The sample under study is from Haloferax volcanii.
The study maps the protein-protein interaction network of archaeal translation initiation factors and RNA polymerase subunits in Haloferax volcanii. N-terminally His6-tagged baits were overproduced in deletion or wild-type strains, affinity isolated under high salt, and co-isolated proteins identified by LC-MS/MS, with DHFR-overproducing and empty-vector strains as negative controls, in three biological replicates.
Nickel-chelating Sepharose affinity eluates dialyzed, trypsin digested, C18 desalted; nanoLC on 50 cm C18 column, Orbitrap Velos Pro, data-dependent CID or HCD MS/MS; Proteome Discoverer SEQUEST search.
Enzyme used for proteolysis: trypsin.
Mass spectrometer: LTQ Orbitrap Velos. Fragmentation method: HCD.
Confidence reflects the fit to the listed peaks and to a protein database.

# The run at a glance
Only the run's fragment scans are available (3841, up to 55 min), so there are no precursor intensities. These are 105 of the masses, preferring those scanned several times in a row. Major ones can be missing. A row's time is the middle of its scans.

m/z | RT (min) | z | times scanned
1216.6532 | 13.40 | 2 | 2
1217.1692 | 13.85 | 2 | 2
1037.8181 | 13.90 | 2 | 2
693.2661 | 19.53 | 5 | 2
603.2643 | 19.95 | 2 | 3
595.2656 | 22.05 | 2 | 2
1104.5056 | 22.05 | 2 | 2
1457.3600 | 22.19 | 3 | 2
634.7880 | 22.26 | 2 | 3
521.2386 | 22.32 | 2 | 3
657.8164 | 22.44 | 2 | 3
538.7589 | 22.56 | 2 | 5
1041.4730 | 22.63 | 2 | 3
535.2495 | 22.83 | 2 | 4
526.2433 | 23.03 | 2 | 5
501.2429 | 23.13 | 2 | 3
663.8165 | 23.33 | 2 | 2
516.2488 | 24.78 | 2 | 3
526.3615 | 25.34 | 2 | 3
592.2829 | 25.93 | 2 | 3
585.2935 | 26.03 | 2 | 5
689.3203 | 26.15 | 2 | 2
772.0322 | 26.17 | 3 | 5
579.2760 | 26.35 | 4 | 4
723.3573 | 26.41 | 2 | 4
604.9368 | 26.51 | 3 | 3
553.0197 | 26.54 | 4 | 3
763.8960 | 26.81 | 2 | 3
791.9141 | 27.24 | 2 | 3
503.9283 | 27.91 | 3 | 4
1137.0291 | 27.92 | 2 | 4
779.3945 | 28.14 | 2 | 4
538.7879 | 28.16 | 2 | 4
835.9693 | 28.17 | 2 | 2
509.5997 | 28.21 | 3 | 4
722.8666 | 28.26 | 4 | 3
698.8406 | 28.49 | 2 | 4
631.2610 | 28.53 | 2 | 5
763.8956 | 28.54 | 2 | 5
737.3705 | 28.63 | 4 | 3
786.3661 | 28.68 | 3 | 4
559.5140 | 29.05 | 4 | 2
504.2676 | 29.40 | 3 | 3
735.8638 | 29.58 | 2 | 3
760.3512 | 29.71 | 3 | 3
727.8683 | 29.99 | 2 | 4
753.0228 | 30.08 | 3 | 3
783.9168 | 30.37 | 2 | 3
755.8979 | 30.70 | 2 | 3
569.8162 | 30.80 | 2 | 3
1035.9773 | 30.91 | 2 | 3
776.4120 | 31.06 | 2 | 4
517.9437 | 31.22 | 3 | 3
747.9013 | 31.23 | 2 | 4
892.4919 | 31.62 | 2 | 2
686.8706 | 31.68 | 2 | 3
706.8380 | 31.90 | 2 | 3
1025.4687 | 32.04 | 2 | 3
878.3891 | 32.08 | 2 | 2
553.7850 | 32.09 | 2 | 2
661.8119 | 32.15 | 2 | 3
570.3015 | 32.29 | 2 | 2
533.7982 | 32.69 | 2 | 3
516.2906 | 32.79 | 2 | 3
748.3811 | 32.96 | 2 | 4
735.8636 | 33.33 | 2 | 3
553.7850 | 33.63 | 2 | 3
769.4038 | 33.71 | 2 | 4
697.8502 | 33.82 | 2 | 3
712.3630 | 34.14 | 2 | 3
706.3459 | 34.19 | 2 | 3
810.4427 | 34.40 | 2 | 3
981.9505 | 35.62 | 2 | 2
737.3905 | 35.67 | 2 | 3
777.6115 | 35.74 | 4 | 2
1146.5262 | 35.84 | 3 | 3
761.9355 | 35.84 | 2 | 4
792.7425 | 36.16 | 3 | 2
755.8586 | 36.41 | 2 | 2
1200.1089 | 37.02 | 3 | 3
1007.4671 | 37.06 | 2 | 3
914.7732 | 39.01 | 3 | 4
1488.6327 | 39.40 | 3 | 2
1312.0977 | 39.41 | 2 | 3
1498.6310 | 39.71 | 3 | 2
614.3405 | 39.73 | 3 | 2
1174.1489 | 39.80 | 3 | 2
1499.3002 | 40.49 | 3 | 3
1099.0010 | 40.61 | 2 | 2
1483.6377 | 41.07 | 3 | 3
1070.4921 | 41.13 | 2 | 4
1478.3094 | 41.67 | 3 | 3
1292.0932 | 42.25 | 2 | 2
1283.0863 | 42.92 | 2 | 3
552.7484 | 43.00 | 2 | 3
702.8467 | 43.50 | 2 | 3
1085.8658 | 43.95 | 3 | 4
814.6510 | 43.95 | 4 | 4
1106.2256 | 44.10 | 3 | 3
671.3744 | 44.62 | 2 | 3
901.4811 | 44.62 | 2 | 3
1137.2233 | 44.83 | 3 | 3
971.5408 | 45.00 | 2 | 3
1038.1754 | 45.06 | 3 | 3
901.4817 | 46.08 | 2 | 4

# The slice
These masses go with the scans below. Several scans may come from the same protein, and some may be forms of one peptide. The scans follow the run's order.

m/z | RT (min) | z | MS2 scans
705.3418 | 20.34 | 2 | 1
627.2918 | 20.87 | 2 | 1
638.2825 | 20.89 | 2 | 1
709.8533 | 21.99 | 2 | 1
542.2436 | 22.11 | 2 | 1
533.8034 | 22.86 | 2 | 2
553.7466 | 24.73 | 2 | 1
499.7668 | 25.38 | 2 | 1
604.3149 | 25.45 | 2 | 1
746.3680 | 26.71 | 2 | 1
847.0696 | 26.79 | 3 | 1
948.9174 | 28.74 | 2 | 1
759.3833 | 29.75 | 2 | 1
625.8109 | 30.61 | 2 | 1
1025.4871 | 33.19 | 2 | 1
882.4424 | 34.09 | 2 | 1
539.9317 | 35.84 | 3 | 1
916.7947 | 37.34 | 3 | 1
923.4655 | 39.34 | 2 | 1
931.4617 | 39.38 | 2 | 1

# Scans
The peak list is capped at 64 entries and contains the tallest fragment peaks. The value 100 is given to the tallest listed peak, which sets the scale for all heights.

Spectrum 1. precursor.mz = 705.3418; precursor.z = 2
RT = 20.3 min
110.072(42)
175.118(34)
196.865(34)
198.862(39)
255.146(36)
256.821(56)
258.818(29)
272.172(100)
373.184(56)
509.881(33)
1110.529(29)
Sequence: RTDHEVEAAEPR [high]
Protein: NAD(P)/FAD-dependent oxidoreductase (JK351_17155, A0A8T5C4U4)
Peaks accounted for: Imm-H (110.072), y1 (175.118), y2-17 (255.146), y2 (272.172), b3 (373.184)

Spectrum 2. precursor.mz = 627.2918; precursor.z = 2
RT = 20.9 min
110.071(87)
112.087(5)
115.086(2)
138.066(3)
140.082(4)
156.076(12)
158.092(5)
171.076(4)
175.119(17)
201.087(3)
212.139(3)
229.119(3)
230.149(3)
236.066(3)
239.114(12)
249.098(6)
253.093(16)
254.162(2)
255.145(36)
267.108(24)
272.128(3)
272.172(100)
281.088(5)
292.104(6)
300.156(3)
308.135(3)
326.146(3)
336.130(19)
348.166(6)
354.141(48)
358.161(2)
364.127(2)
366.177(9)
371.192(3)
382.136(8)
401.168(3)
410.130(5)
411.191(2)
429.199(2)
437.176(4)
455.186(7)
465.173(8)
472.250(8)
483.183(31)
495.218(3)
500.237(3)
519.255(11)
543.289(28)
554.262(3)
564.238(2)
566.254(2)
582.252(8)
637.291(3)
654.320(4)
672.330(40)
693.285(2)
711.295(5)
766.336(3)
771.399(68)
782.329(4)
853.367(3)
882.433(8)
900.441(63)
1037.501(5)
Sequence: TDHEVEAAEPR [very high]
Protein: NAD(P)/FAD-dependent oxidoreductase (JK351_17155, A0A8T5C4U4)
Peaks accounted for: Imm-H (110.071), Imm-R-17 (112.087), y1-17 (158.092), y1 (175.119), EA internal (201.087), EV internal (229.119), HE-28 internal (239.114), HE-18 internal (249.098), DH internal (253.093), y2-18 (254.162), y2-17 (255.145), HE internal (267.108), y2 (272.172), VEA internal (300.156), a3 (326.146), b3-18 (336.130), HEV-18 internal (348.166), b3 (354.141), EVE internal (358.161), DHE-18 internal (364.127), HEV internal (366.177), VEAA internal (371.192), DHE internal (382.136), EAAE internal (401.168), EVEA internal (429.199), a4 (455.186), b4-18 (465.173), y4 (472.250), b4 (483.183), HEVE internal (495.218), y9^2 (519.255), y5 (543.289), b5-18 (564.238), b5 (582.252), y6-18 (654.320), y6 (672.330), b6-18 (693.285), b6 (711.295), y7 (771.399), b7 (782.329), b8 (853.367), y8-18 (882.433), y8 (900.441), y9 (1037.501)

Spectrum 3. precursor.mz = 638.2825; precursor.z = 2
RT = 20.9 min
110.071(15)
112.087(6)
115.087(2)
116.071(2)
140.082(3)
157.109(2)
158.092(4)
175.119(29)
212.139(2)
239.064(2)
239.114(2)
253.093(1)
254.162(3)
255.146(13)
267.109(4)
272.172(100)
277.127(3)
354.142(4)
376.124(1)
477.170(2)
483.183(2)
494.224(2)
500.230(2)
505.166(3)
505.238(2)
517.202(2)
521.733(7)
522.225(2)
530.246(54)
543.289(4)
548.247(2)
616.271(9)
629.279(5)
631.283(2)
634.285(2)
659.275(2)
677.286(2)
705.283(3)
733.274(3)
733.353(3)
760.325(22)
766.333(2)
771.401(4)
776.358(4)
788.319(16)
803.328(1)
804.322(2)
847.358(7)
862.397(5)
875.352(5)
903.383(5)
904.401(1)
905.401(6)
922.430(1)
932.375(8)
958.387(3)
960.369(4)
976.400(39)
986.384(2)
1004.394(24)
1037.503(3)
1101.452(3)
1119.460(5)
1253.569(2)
Relative to scan 2, this peptide measures about 21.98 Da heavier. Shared peaks include scan 2's y1, y2, y5, y7 and y9. Shifted by that mass: scan 2's b3 to 376.124, b4 to 505.166, b6 to 733.274, b7 to 804.322, b8 to 875.352.
Sequence: TDHEVEAAEPR with a sodium ion in place of a proton (+21.982 Da); the site is not settled [high]
Protein: NAD(P)/FAD-dependent oxidoreductase (JK351_17155, A0A8T5C4U4)
Peaks accounted for: Imm-H (110.071), Imm-R-17 (112.087), y1-18 (157.109), y1-17 (158.092), y1 (175.119), b2 (239.064), HE-28 internal (239.114), y2-18 (254.162), y2-17 (255.146), HE internal (267.109), y2 (272.172), b3 (376.124), a4 (477.170), b4 (505.166), y5 (543.289), precursor-18^2 (629.279), a6 (705.283), b6 (733.274), y7 (771.401), b7 (804.322), a8 (847.358), b8 (875.352), a9 (976.400), b9-18 (986.384), b9 (1004.394), y9 (1037.503), b10 (1101.452)

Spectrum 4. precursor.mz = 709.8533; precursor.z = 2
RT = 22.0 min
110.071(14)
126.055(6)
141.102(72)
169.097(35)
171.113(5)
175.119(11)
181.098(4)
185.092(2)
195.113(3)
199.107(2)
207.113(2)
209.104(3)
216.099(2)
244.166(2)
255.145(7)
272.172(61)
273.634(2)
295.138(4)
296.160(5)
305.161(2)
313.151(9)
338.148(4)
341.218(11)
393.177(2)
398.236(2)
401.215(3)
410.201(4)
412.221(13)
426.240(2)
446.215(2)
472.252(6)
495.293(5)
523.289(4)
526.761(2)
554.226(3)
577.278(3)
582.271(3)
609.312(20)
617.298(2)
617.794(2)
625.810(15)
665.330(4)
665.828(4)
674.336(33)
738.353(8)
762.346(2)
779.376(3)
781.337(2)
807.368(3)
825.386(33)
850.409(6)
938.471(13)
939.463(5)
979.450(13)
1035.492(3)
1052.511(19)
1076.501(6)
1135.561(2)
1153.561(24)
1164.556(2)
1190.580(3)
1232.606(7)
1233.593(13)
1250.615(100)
Sequence: APPTNLSEHAEPR [very high]
Protein: DNA-directed RNA polymerase subunit Rpo1N (rpo1N, A0A558GC89)
Peaks accounted for: Imm-H (110.071), a2 (141.102), b2 (169.097), PT-28 internal (171.113), y1 (175.119), PT-18 internal (181.098), PP internal (195.113), PT internal (199.107), HA internal (209.104), TN internal (216.099), y2-17 (255.145), y2 (272.172), PTN-18 internal (295.138), PPT internal (296.160), PTN internal (313.151), EHA internal (338.148), y3 (401.215), PPTN internal (410.201), y4 (472.252), PPTNL internal (523.289), y9^2 (526.761), y10^2 (577.278), y5 (609.312), y11-17^2 (617.298), y11^2 (625.810), y12-18^2 (665.330), y12-17^2 (665.828), y12^2 (674.336), y6 (738.353), y7-18 (807.368), y7 (825.386), y8 (938.471), y9-17 (1035.492), y9 (1052.511), y10-18 (1135.561), y10 (1153.561), y11-18 (1232.606), y11-17 (1233.593), y11 (1250.615)

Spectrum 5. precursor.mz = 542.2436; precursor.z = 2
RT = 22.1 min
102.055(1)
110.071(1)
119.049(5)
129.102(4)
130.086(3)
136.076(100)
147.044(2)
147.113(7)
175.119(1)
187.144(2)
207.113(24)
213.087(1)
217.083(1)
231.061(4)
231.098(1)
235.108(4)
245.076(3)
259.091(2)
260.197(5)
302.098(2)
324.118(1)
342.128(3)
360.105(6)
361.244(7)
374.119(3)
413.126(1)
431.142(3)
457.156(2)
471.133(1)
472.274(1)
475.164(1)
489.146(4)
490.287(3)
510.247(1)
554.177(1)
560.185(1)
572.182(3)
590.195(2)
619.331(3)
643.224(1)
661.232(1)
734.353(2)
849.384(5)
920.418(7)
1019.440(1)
Sequence: YADDEETLK [very high]
Protein: Zinc-dependent alcohol dehydrogenase family protein (JK351_03085, A0A8T5CX06)
Peaks accounted for: Imm-E (102.055), y1-18 (129.102), y1-17 (130.086), Imm-Y (136.076), y1 (147.113), a2 (207.113), ET-18 internal (213.087), DE-28 internal (217.083), DD internal (231.061), ET internal (231.098), b2 (235.108), DE internal (245.076), EE internal (259.091), y2 (260.197), ADD internal (302.098), DDE internal (360.105), y3 (361.244), DEE internal (374.119), ADDE internal (431.142), y4-18 (472.274), DEET internal (475.164), DDEE internal (489.146), y4 (490.287), y5 (619.331), y6 (734.353), y7 (849.384), y8 (920.418)

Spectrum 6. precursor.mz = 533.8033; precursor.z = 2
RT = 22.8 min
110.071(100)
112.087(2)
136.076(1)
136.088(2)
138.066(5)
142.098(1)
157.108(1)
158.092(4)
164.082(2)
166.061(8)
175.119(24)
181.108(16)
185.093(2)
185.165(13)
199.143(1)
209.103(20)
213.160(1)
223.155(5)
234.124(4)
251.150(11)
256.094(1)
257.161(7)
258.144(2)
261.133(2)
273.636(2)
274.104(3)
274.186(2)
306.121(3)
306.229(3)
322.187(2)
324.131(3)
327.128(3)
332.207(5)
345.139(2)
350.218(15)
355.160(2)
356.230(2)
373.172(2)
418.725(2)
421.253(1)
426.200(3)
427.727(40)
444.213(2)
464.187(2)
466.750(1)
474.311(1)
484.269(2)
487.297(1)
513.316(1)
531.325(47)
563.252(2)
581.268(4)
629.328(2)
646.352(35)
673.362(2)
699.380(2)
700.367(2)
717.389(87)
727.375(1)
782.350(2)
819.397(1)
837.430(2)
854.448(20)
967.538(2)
Sequence: VLHADGTVVR [very high]
Protein: Zinc-dependent alcohol dehydrogenase family protein (JK351_03085, A0A8T5CX06)
Peaks accounted for: Imm-H (110.071), Imm-R-17 (112.087), y1-18 (157.108), y1-17 (158.092), y1 (175.119), HA-28 internal (181.108), a2 (185.165), VV internal (199.143), HA internal (209.103), b2 (213.160), LH-28 internal (223.155), LH internal (251.150), DGT-18 internal (256.094), y2-17 (257.161), GTV internal (258.144), DGT internal (274.104), y2 (274.186), LHA internal (322.187), HAD internal (324.131), b3-18 (332.207), ADGT internal (345.139), b3 (350.218), y3-17 (356.230), DGTV internal (373.172), y8-18^2 (418.725), b4 (421.253), y8^2 (427.727), y9^2 (484.269), y5-18 (513.316), y5 (531.325), y6-17 (629.328), y6 (646.352), y7-18 (699.380), y7-17 (700.367), y7 (717.389), y8 (854.448), y9 (967.538)

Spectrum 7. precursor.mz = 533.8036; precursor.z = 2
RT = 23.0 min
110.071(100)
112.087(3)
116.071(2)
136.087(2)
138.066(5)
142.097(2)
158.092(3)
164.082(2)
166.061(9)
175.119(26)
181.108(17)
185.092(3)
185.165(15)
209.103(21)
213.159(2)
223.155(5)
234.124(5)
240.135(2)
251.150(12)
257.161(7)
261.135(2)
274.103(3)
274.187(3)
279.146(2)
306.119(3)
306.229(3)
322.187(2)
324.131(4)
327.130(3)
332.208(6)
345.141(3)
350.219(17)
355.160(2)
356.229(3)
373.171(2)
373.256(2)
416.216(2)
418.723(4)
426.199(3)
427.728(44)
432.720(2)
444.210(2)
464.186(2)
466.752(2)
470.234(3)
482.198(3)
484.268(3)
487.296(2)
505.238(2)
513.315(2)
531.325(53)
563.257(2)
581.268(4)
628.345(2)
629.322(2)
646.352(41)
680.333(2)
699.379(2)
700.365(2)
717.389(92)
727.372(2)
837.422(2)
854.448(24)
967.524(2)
The same precursor as scan 6 and at about the same time. Shared peaks include that scan's y2, y5, y6, y7, y8, y8^2, y9 and y9^2.
Sequence: VLHADGTVVR [very high]
Protein: Zinc-dependent alcohol dehydrogenase family protein (JK351_03085, A0A8T5CX06)
Peaks accounted for: Imm-H (110.071), Imm-R-17 (112.087), y1-17 (158.092), y1 (175.119), HA-28 internal (181.108), a2 (185.165), HA internal (209.103), b2 (213.159), LH-28 internal (223.155), LH internal (251.150), y2-17 (257.161), DGT internal (274.103), y2 (274.187), LHA internal (322.187), HAD internal (324.131), b3-18 (332.208), ADGT internal (345.141), b3 (350.219), y3-17 (356.229), DGTV internal (373.171), y3 (373.256), y8-18^2 (418.723), y8^2 (427.728), y9^2 (484.268), y5-18 (513.315), y5 (531.325), y6-18 (628.345), y6-17 (629.322), y6 (646.352), y7-18 (699.379), y7-17 (700.365), y7 (717.389), y8-17 (837.422), y8 (854.448), y9 (967.524)

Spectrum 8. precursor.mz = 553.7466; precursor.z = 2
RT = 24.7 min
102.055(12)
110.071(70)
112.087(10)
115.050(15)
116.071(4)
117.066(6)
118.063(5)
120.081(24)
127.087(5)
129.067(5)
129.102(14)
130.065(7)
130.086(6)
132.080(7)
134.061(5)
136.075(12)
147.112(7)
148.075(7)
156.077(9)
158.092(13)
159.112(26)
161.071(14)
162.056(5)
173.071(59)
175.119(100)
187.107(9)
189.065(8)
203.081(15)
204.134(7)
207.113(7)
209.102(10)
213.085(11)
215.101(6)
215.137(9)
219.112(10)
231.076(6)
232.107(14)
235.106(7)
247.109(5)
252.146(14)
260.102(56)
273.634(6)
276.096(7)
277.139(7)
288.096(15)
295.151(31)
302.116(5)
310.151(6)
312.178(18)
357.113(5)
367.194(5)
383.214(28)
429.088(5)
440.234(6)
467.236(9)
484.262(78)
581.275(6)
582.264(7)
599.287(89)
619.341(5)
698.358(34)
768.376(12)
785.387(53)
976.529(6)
Sequence: unidentified

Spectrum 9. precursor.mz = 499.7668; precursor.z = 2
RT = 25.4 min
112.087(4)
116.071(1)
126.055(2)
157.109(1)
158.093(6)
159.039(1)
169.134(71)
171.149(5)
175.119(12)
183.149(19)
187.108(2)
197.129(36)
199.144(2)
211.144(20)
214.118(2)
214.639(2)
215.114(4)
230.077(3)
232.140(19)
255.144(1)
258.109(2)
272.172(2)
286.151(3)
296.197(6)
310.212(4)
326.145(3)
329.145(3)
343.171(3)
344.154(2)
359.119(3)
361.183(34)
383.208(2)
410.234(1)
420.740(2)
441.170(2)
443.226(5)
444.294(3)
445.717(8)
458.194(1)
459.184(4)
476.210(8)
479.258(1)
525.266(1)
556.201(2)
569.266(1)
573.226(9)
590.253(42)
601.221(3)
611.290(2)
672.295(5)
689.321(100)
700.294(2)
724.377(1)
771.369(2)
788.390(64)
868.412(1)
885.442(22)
Sequence: LPVVNDEGR [very high]
Protein: CBS domain-containing protein (FQA18_03875, A0A558GDP7)
Peaks accounted for: Imm-R-17 (112.087), y1-18 (157.109), y1-17 (158.093), PV-28 internal (169.134), VV-28 internal (171.149), y1 (175.119), a2 (183.149), PV internal (197.129), VV internal (199.144), b2 (211.144), VN internal (214.118), y2-17 (215.114), ND internal (230.077), y2 (232.140), PVV internal (296.197), b3 (310.212), VND internal (329.145), y3-18 (343.171), y3-17 (344.154), NDE internal (359.119), y3 (361.183), y8^2 (443.226), y4-18 (458.194), y4-17 (459.184), y4 (476.210), PVVND internal (525.266), y5-17 (573.226), y5 (590.253), y6-17 (672.295), y6 (689.321), y7-17 (771.369), y7 (788.390), y8-17 (868.412), y8 (885.442)

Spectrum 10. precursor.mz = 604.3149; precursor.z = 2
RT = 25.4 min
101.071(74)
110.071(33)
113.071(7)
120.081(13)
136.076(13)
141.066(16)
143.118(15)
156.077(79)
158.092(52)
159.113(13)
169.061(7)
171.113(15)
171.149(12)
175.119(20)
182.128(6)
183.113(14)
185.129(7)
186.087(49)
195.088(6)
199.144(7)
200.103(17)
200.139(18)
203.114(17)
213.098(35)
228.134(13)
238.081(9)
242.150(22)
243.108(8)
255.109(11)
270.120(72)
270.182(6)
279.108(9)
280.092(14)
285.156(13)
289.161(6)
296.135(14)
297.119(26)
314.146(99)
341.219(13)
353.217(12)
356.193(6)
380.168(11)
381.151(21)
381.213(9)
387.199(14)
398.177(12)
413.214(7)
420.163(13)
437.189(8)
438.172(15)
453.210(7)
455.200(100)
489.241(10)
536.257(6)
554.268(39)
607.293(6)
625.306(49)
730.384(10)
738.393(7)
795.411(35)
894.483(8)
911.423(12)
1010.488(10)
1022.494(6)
Sequence: NAQVGIAVGQGGH [very high]
Protein: NAD(P)/FAD-dependent oxidoreductase (JK351_17155, A0A8T5C4U4)
Peaks accounted for: Imm-Q (101.071), Imm-H (110.071), GI-28 internal (143.118), y1 (156.077), a2 (158.092), b2-17 (169.061), GI internal (171.113), IA internal (185.129), b2 (186.087), y2-18 (195.088), AQ internal (200.103), QV-28 internal (200.139), y2 (213.098), QV internal (228.134), GIA internal (242.150), GQG internal (243.108), y3 (270.120), VGI internal (270.182), QVG internal (285.156), b3-18 (296.135), b3-17 (297.119), b3 (314.146), VGIA internal (341.219), AQVG internal (356.193), y4-18 (380.168), y4-17 (381.151), y4 (398.177), b4 (413.214), y5-17 (438.172), b5-17 (453.210), y5 (455.200), y6 (554.268), y7 (625.306), y8 (738.393), y9 (795.411), y10 (894.483)

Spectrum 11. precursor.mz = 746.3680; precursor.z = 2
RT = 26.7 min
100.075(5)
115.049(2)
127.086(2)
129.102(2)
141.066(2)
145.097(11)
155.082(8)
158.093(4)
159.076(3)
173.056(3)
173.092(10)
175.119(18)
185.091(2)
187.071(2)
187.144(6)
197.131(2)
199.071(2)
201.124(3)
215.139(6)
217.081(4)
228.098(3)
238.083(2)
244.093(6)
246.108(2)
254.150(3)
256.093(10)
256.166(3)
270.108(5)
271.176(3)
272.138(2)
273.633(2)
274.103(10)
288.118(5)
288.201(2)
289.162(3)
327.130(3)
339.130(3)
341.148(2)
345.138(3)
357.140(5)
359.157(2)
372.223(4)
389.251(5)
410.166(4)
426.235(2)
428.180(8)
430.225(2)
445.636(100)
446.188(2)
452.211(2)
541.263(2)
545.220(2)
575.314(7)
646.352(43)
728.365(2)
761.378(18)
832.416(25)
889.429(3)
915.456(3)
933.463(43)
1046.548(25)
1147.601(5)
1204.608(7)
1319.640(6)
Sequence: ATDGTLTADAGETLR [very high]
Protein: Cobyrinate a,c-diamide synthase (cbiA, A0A384L560)
Peaks accounted for: GT-18 internal (141.066), a2 (145.097), b2-18 (155.082), y1-17 (158.093), GT internal (159.076), DG internal (173.056), b2 (173.092), y1 (175.119), AD internal (187.071), TL-28 internal (187.144), TD-18 internal (199.071), TL internal (215.139), TD internal (217.081), DAG internal (244.093), TDG-18 internal (256.093), b3-18 (270.108), y2-17 (271.176), TDG internal (274.103), b3 (288.118), y2 (288.201), b4-18 (327.130), b4 (345.138), TADA internal (359.157), y3-17 (372.223), y3 (389.251), b5-18 (428.180), b5 (446.188), b6-18 (541.263), y5 (575.314), y6 (646.352), y7 (761.378), y8 (832.416), y9-18 (915.456), y9 (933.463), y10 (1046.548), y11 (1147.601), y12 (1204.608), y13 (1319.640)

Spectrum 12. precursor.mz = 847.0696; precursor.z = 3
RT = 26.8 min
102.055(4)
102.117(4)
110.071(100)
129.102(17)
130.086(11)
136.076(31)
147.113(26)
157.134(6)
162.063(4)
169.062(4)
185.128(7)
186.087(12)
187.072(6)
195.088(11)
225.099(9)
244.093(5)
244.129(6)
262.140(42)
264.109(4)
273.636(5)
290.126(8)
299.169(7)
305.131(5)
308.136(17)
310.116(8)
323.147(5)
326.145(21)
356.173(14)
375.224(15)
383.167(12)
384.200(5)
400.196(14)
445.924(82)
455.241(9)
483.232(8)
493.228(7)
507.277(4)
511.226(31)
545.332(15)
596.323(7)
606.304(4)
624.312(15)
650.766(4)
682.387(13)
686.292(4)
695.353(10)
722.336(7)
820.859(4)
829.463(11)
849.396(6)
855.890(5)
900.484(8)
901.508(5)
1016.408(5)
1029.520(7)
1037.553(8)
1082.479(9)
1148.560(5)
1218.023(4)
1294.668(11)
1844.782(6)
Sequence: TSHGQLAGSGEGYGAEHAFHVALDK [very high]
Protein: CBS domain-containing protein (FQA18_03875, A0A558GDP7)
Peaks accounted for: Imm-E (102.055), Imm-H (110.071), y1-18 (129.102), y1-17 (130.086), Imm-Y (136.076), y1 (147.113), LA-28 internal (157.134), GE-18 internal (169.062), LA internal (185.128), GQ internal (186.087), GE internal (187.072), HG internal (195.088), SH internal (225.099), GEG internal (244.093), y2-18 (244.129), y2 (262.140), GQL internal (299.169), b3-18 (308.136), HGQ internal (323.147), b3 (326.145), HAF internal (356.173), y3 (375.224), b4 (383.167), AFHV internal (455.241), a5 (483.232), HAFH internal (493.228), b5 (511.226), y5 (545.332), b6-18 (606.304), b6 (624.312), y6 (682.387), b7 (695.353), y7 (829.463), b18^2 (855.890), y8 (900.484), y9 (1037.553), b12 (1082.479), y12 (1294.668)

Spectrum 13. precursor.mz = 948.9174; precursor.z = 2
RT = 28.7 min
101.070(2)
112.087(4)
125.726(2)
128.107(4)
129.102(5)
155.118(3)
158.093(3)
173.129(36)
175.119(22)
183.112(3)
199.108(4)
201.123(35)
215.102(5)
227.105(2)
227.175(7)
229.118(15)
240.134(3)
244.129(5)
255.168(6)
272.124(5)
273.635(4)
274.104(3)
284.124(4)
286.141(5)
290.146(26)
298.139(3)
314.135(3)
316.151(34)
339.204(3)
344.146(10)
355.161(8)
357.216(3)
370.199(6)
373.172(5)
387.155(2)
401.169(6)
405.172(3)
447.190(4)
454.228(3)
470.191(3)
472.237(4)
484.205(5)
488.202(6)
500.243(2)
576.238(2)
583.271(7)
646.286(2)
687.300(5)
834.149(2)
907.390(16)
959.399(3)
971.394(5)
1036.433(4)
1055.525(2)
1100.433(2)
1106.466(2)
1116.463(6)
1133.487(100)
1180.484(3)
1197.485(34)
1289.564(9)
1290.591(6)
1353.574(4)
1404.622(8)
Sequence: TVDLDGVPEGYQAM[+15.9949]DDR [very high]
Protein: Zinc-dependent alcohol dehydrogenase family protein (JK351_03085, A0A8T5CX06)
Peaks accounted for: Imm-Q (101.070), Imm-R-17 (112.087), y1-17 (158.093), a2 (173.129), y1 (175.119), b2-18 (183.112), b2 (201.123), DGV internal (272.124), PEG internal (284.124), LDG internal (286.141), y2 (290.146), b3-18 (298.139), b3 (316.151), DLD internal (344.146), DLDG internal (401.169), y3 (405.172), PEGY internal (447.190), b6-18 (583.271), PEGYQA internal (646.286), y8-64 (907.390), y8 (971.394), y9-64 (1036.433), y9 (1100.433), y10-64 (1133.487), y10 (1197.485), y12 (1353.574)

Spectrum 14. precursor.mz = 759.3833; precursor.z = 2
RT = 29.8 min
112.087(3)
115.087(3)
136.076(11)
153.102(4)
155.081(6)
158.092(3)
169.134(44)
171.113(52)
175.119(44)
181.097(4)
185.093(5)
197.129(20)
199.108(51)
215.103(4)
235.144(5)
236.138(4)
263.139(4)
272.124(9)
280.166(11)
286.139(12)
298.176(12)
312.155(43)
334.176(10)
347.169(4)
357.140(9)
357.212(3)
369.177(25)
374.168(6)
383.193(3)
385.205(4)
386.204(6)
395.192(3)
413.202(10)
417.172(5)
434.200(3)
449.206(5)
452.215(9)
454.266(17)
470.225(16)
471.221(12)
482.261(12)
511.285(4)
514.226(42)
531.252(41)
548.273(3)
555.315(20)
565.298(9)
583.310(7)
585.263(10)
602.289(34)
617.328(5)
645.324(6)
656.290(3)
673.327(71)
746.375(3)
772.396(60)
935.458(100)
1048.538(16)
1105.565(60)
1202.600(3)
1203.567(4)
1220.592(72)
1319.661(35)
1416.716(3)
Sequence: TPVDGLYVAAPSGDR [very high]
Protein: NAD(P)/FAD-dependent oxidoreductase (JK351_17155, A0A8T5C4U4)
Peaks accounted for: Imm-R-17 (112.087), Imm-Y (136.076), y1-17 (158.092), PV-28 internal (169.134), a2 (171.113), y1 (175.119), b2-18 (181.097), PS internal (185.093), PV internal (197.129), b2 (199.108), VD internal (215.103), YV-28 internal (235.144), YV internal (263.139), VDG internal (272.124), b3-18 (280.166), DGL internal (286.139), b3 (298.176), PVD internal (312.155), GLY internal (334.176), y3 (347.169), PSGD internal (357.140), PVDG internal (369.177), a4 (385.205), b4-18 (395.192), b4 (413.202), y4-17 (417.172), y4 (434.200), DGLY internal (449.206), b5-18 (452.215), b5 (470.225), PVDGL internal (482.261), y5-17 (514.226), y5 (531.252), a6 (555.315), b6-18 (565.298), b6 (583.310), y6-17 (585.263), y6 (602.289), PVDGLY internal (645.324), y7 (673.327), b7 (746.375), y8 (772.396), y9 (935.458), y10 (1048.538), y11 (1105.565), y12-17 (1203.567), y12 (1220.592), y13 (1319.661), y14 (1416.716)

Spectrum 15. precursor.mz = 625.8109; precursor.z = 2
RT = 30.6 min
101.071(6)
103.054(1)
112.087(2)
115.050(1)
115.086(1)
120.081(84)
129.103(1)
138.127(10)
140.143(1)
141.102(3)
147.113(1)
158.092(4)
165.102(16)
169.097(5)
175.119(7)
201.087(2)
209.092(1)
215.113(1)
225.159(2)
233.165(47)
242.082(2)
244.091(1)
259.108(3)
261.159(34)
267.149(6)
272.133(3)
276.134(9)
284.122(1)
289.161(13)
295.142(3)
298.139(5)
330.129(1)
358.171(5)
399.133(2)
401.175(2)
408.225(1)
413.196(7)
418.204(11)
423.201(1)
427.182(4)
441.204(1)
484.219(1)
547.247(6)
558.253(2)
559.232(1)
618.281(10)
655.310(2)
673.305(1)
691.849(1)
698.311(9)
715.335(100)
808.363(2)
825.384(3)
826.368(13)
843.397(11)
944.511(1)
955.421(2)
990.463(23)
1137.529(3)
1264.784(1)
Sequence: LFFQPAEEGGR [very high]
Protein: Amidohydrolase (JK351_08765, A0A8T5C164)
Peaks accounted for: Imm-Q (101.071), Imm-R-17 (112.087), GG internal (115.050), Imm-F (120.081), PA-28 internal (141.102), y1-17 (158.092), PA internal (169.097), y1 (175.119), AE internal (201.087), y2-17 (215.113), a2 (233.165), EGG internal (244.091), b2 (261.159), FF-28 internal (267.149), y3-17 (272.133), FQ internal (276.134), y3 (289.161), FF internal (295.142), PAE internal (298.139), AEE internal (330.129), y7^2 (358.171), y4-17 (401.175), b3 (408.225), y8-18^2 (413.196), y4 (418.204), FFQ internal (423.201), PAEE internal (427.182), y5 (547.247), y6 (618.281), y7-17 (698.311), y7 (715.335), y8-18 (825.384), y8-17 (826.368), y8 (843.397), y9 (990.463), y10 (1137.529)

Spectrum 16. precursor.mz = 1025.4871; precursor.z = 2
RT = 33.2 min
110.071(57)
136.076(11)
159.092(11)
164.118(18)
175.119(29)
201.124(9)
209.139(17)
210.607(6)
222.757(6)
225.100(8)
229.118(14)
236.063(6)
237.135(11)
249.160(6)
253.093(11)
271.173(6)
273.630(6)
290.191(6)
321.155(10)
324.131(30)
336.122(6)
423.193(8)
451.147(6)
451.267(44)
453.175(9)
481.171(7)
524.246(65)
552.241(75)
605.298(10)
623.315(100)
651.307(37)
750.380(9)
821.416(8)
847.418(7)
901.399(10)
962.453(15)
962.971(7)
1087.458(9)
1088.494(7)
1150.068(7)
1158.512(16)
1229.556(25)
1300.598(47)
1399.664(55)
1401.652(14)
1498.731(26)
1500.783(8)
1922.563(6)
Sequence: VEADHVVAAAWYDGDYLR [very high]
Protein: NAD(P)/FAD-dependent oxidoreductase (JK351_17155, A0A8T5C4U4)
Peaks accounted for: Imm-H (110.071), Imm-Y (136.076), Imm-W (159.092), y1 (175.119), a2 (201.124), HV-28 internal (209.139), DH-28 internal (225.100), b2 (229.118), HV internal (237.135), DH internal (253.093), y2-17 (271.173), ADH internal (324.131), YDGD internal (451.147), y3 (451.267), EADH internal (453.175), a5 (524.246), b5 (552.241), y5-18 (605.298), y5 (623.315), b6 (651.307), b7 (750.380), b8 (821.416), y7 (901.399), y9 (1158.512), y10 (1229.556), y11 (1300.598), y12 (1399.664), y13 (1498.731)

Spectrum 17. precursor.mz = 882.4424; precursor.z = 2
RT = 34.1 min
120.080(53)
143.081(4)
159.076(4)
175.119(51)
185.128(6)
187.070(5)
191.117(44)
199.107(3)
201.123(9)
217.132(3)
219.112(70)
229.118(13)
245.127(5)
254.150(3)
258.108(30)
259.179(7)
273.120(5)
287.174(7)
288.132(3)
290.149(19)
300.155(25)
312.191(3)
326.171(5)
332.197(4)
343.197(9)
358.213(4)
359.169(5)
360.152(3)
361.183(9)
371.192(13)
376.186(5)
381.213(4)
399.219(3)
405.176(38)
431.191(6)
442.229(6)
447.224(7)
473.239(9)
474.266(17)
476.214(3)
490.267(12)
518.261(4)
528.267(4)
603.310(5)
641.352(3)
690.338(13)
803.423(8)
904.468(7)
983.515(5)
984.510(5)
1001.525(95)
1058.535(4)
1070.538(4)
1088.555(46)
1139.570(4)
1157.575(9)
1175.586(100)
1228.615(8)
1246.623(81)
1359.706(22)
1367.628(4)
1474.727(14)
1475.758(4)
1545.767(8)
Sequence: FAADLASSPTLSELADR [very high]
Protein: Cobyrinate a,c-diamide synthase (cbiA, A0A384L560)
Peaks accounted for: Imm-F (120.080), AA internal (143.081), AS internal (159.076), y1 (175.119), LA internal (185.128), AD internal (187.070), a2 (191.117), PT internal (199.107), LS internal (201.123), b2 (219.112), DL internal (229.118), AAD internal (258.108), y2-17 (273.120), b3 (290.149), ADL internal (300.155), PTL internal (312.191), y3 (361.183), AADL internal (371.192), b4 (405.176), y4 (474.266), a5 (490.267), b5 (518.261), PTLSE internal (528.267), y5 (603.310), PTLSEL internal (641.352), y6 (690.338), y7 (803.423), y8 (904.468), y9-18 (983.515), y9-18 iso1 (984.510), y9 (1001.525), y10-18 (1070.538), y10 (1088.555), y11-18 (1157.575), y11 (1175.586), y12-18 (1228.615), y12 (1246.623), y13 (1359.706), b15 (1474.727), y15 (1545.767)

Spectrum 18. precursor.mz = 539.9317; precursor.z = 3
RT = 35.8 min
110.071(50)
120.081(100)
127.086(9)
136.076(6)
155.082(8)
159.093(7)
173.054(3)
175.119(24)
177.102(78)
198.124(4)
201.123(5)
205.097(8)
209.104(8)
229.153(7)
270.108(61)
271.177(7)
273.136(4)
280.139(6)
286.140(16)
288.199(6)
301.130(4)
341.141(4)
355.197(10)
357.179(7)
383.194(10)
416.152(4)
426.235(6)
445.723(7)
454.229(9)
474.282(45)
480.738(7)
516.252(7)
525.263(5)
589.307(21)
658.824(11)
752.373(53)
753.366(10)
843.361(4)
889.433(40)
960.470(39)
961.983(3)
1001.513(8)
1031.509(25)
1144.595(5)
Sequence: GFPGDLAAHYDWLR [very high]
Protein: NAD(P)/FAD-dependent oxidoreductase (JK351_17155, A0A8T5C4U4)
Peaks accounted for: Imm-H (110.071), Imm-F (120.081), PG-28 internal (127.086), Imm-Y (136.076), PG internal (155.082), Imm-W (159.093), GD internal (173.054), y1 (175.119), a2 (177.102), b2 (205.097), AH internal (209.104), PGD internal (270.108), y2-17 (271.177), HY-28 internal (273.136), AAH internal (280.139), GDL internal (286.140), y2 (288.199), HY internal (301.130), GDLA internal (357.179), PGDL internal (383.194), PGDLA internal (454.229), y3 (474.282), y7^2 (480.738), y8^2 (516.252), PGDLAA internal (525.263), y4 (589.307), y11^2 (658.824), y5 (752.373), y6 (889.433), y7 (960.470), y8 (1031.509), y9 (1144.595)

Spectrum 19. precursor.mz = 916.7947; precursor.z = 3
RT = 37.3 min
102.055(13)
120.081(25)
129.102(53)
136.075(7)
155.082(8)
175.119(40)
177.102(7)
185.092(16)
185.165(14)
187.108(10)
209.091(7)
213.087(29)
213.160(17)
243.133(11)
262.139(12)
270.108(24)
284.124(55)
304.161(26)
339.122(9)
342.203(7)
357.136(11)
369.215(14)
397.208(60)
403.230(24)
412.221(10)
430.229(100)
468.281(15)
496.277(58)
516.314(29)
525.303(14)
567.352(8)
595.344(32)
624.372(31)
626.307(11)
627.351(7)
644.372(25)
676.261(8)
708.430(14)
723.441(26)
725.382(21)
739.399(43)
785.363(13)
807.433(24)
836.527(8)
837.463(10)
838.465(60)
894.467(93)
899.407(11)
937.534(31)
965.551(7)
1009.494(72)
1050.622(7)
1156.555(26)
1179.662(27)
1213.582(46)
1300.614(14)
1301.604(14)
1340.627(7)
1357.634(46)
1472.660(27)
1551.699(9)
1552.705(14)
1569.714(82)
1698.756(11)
Sequence: DVKPGELVVLEPDGSGFDSYQLVER [very high]
Protein: Amidophosphoribosyltransferase (purF, A0A8T5BWW9)
Peaks accounted for: Imm-E (102.055), Imm-F (120.081), Imm-Y (136.075), PG internal (155.082), y1 (175.119), PD-28 internal (185.092), LV-28 internal (185.165), a2 (187.108), PD internal (213.087), LV internal (213.160), EL internal (243.133), PDG internal (270.108), PGE internal (284.124), y2 (304.161), ELV internal (342.203), PGEL internal (397.208), y3 (403.230), KPGE internal (412.221), PGELV internal (496.277), y4 (516.314), PGELVV internal (595.344), b6 (626.307), y5-17 (627.351), y5 (644.372), b7 (739.399), y14^2 (785.363), y6 (807.433), b8 (838.465), y7 (894.467), b9 (937.534), y8 (1009.494), b10 (1050.622), y9 (1156.555), b11 (1179.662), y10 (1213.582), y11 (1300.614), y12 (1357.634), y13 (1472.660), y14-18 (1551.699), y14-18 iso1 (1552.705), y14 (1569.714), y15 (1698.756)

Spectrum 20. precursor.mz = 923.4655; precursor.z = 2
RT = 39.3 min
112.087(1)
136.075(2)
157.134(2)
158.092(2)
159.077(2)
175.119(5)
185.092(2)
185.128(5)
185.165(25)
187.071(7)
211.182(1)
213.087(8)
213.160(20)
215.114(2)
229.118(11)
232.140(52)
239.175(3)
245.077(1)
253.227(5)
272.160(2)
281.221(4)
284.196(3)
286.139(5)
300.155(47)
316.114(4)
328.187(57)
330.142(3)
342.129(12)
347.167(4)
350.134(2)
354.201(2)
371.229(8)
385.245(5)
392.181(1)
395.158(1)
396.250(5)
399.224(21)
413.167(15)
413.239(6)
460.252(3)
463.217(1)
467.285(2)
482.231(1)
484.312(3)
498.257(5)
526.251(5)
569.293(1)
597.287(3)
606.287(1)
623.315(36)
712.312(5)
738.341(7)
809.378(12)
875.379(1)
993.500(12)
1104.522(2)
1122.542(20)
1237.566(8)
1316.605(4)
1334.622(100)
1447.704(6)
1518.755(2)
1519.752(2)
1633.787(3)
Sequence: VLDALPDEALADYLDGR [very high]
Protein: NAD(P)/FAD-dependent oxidoreductase (JK351_17155, A0A8T5C4U4)
Peaks accounted for: Imm-R-17 (112.087), Imm-Y (136.075), AL-28 internal (157.134), y1-17 (158.092), DA-28 internal (159.077), y1 (175.119), PD-28 internal (185.092), AL internal (185.128), a2 (185.165), DA internal (187.071), PD internal (213.087), b2 (213.160), y2-17 (215.114), LD internal (229.118), y2 (232.140), DE internal (245.077), LDG internal (286.139), LDA internal (300.155), DEA internal (316.114), b3 (328.187), y3-17 (330.142), PDE internal (342.129), y3 (347.167), ADY internal (350.134), a4 (371.229), DYL internal (392.181), b4 (399.224), PDEA internal (413.167), LDAL internal (413.239), y4 (460.252), LADY internal (463.217), PDEAL internal (526.251), PDEALA internal (597.287), y5-17 (606.287), y5 (623.315), y6 (738.341), y7 (809.378), y9 (993.500), y10-18 (1104.522), y10 (1122.542), y11 (1237.566), y12-18 (1316.605), y12 (1334.622), y13 (1447.704), y14 (1518.755), y14 iso1 (1519.752)

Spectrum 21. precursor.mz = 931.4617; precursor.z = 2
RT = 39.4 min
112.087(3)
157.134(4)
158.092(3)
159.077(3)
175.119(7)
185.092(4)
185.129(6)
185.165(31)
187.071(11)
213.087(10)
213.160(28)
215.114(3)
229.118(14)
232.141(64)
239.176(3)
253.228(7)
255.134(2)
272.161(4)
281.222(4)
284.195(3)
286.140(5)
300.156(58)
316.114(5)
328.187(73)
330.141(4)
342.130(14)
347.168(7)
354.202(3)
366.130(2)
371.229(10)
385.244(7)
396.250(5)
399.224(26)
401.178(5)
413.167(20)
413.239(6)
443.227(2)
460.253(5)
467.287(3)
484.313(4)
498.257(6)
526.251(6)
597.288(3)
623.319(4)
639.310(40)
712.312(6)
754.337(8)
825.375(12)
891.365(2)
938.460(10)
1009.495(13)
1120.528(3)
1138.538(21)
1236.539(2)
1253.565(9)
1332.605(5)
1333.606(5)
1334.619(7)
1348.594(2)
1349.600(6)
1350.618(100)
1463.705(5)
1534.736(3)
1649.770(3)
Sequence: no peptide assigned

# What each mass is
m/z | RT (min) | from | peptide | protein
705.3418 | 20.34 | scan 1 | RTDHEVEAAEPR | NAD(P)/FAD-dependent oxidoreductase (A0A8T5C4U4)
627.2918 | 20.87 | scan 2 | TDHEVEAAEPR | NAD(P)/FAD-dependent oxidoreductase (A0A8T5C4U4)
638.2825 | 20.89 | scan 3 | TDHEVEAAEPR + a sodium ion in place of a proton (+21.982 Da) (site open) | NAD(P)/FAD-dependent oxidoreductase (A0A8T5C4U4)
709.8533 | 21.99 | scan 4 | APPTNLSEHAEPR | rpo1N
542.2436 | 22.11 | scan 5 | YADDEETLK | Zinc-dependent alcohol dehydrogenase family protein (A0A8T5CX06)
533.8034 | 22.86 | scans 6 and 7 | VLHADGTVVR | Zinc-dependent alcohol dehydrogenase family protein (A0A8T5CX06)
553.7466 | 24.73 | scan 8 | unknown | -
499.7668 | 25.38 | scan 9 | LPVVNDEGR | CBS domain-containing protein (A0A558GDP7)
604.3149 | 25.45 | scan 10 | NAQVGIAVGQGGH | NAD(P)/FAD-dependent oxidoreductase (A0A8T5C4U4)
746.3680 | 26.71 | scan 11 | ATDGTLTADAGETLR | cbiA
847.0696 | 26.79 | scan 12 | TSHGQLAGSGEGYGAEHAFHVALDK | CBS domain-containing protein (A0A558GDP7)
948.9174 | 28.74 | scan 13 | TVDLDGVPEGYQAM[+15.9949]DDR | Zinc-dependent alcohol dehydrogenase family protein (A0A8T5CX06)
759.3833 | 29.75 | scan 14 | TPVDGLYVAAPSGDR | NAD(P)/FAD-dependent oxidoreductase (A0A8T5C4U4)
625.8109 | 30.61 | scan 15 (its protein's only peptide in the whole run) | LFFQPAEEGGR | Amidohydrolase (A0A8T5C164) (rests on one peptide)
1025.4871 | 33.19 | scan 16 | VEADHVVAAAWYDGDYLR | NAD(P)/FAD-dependent oxidoreductase (A0A8T5C4U4)
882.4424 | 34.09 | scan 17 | FAADLASSPTLSELADR | cbiA
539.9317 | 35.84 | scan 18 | GFPGDLAAHYDWLR | NAD(P)/FAD-dependent oxidoreductase (A0A8T5C4U4)
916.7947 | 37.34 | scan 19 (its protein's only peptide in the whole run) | DVKPGELVVLEPDGSGFDSYQLVER | purF (rests on one peptide)
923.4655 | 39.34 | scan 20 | VLDALPDEALADYLDGR | NAD(P)/FAD-dependent oxidoreductase (A0A8T5C4U4)
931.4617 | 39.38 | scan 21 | unknown | -

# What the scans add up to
- Scans 1, 2, 3, 10, 14, 16, 18 and 20: 7 peptides of NAD(P)/FAD-dependent oxidoreductase (JK351_17155, A0A8T5C4U4). These scans cover residues 127-144, 177-204, 218-231, 281-292 and 306-322 of its 329 residues.
- Scans 5, 6, 7 and 13: 3 peptides of Zinc-dependent alcohol dehydrogenase family protein (JK351_03085, A0A8T5CX06). These scans cover residues 126-135, 140-148 and 322-338 of its 349 residues.
- Scans 9 and 12: 2 peptides of CBS domain-containing protein (FQA18_03875, A0A558GDP7). These scans cover residues 156-164 and 328-352 of its 380 residues.
- Scans 11 and 17: 2 peptides of Cobyrinate a,c-diamide synthase (cbiA, A0A384L560). These scans cover residues 296-312 and 367-381 of its 442 residues.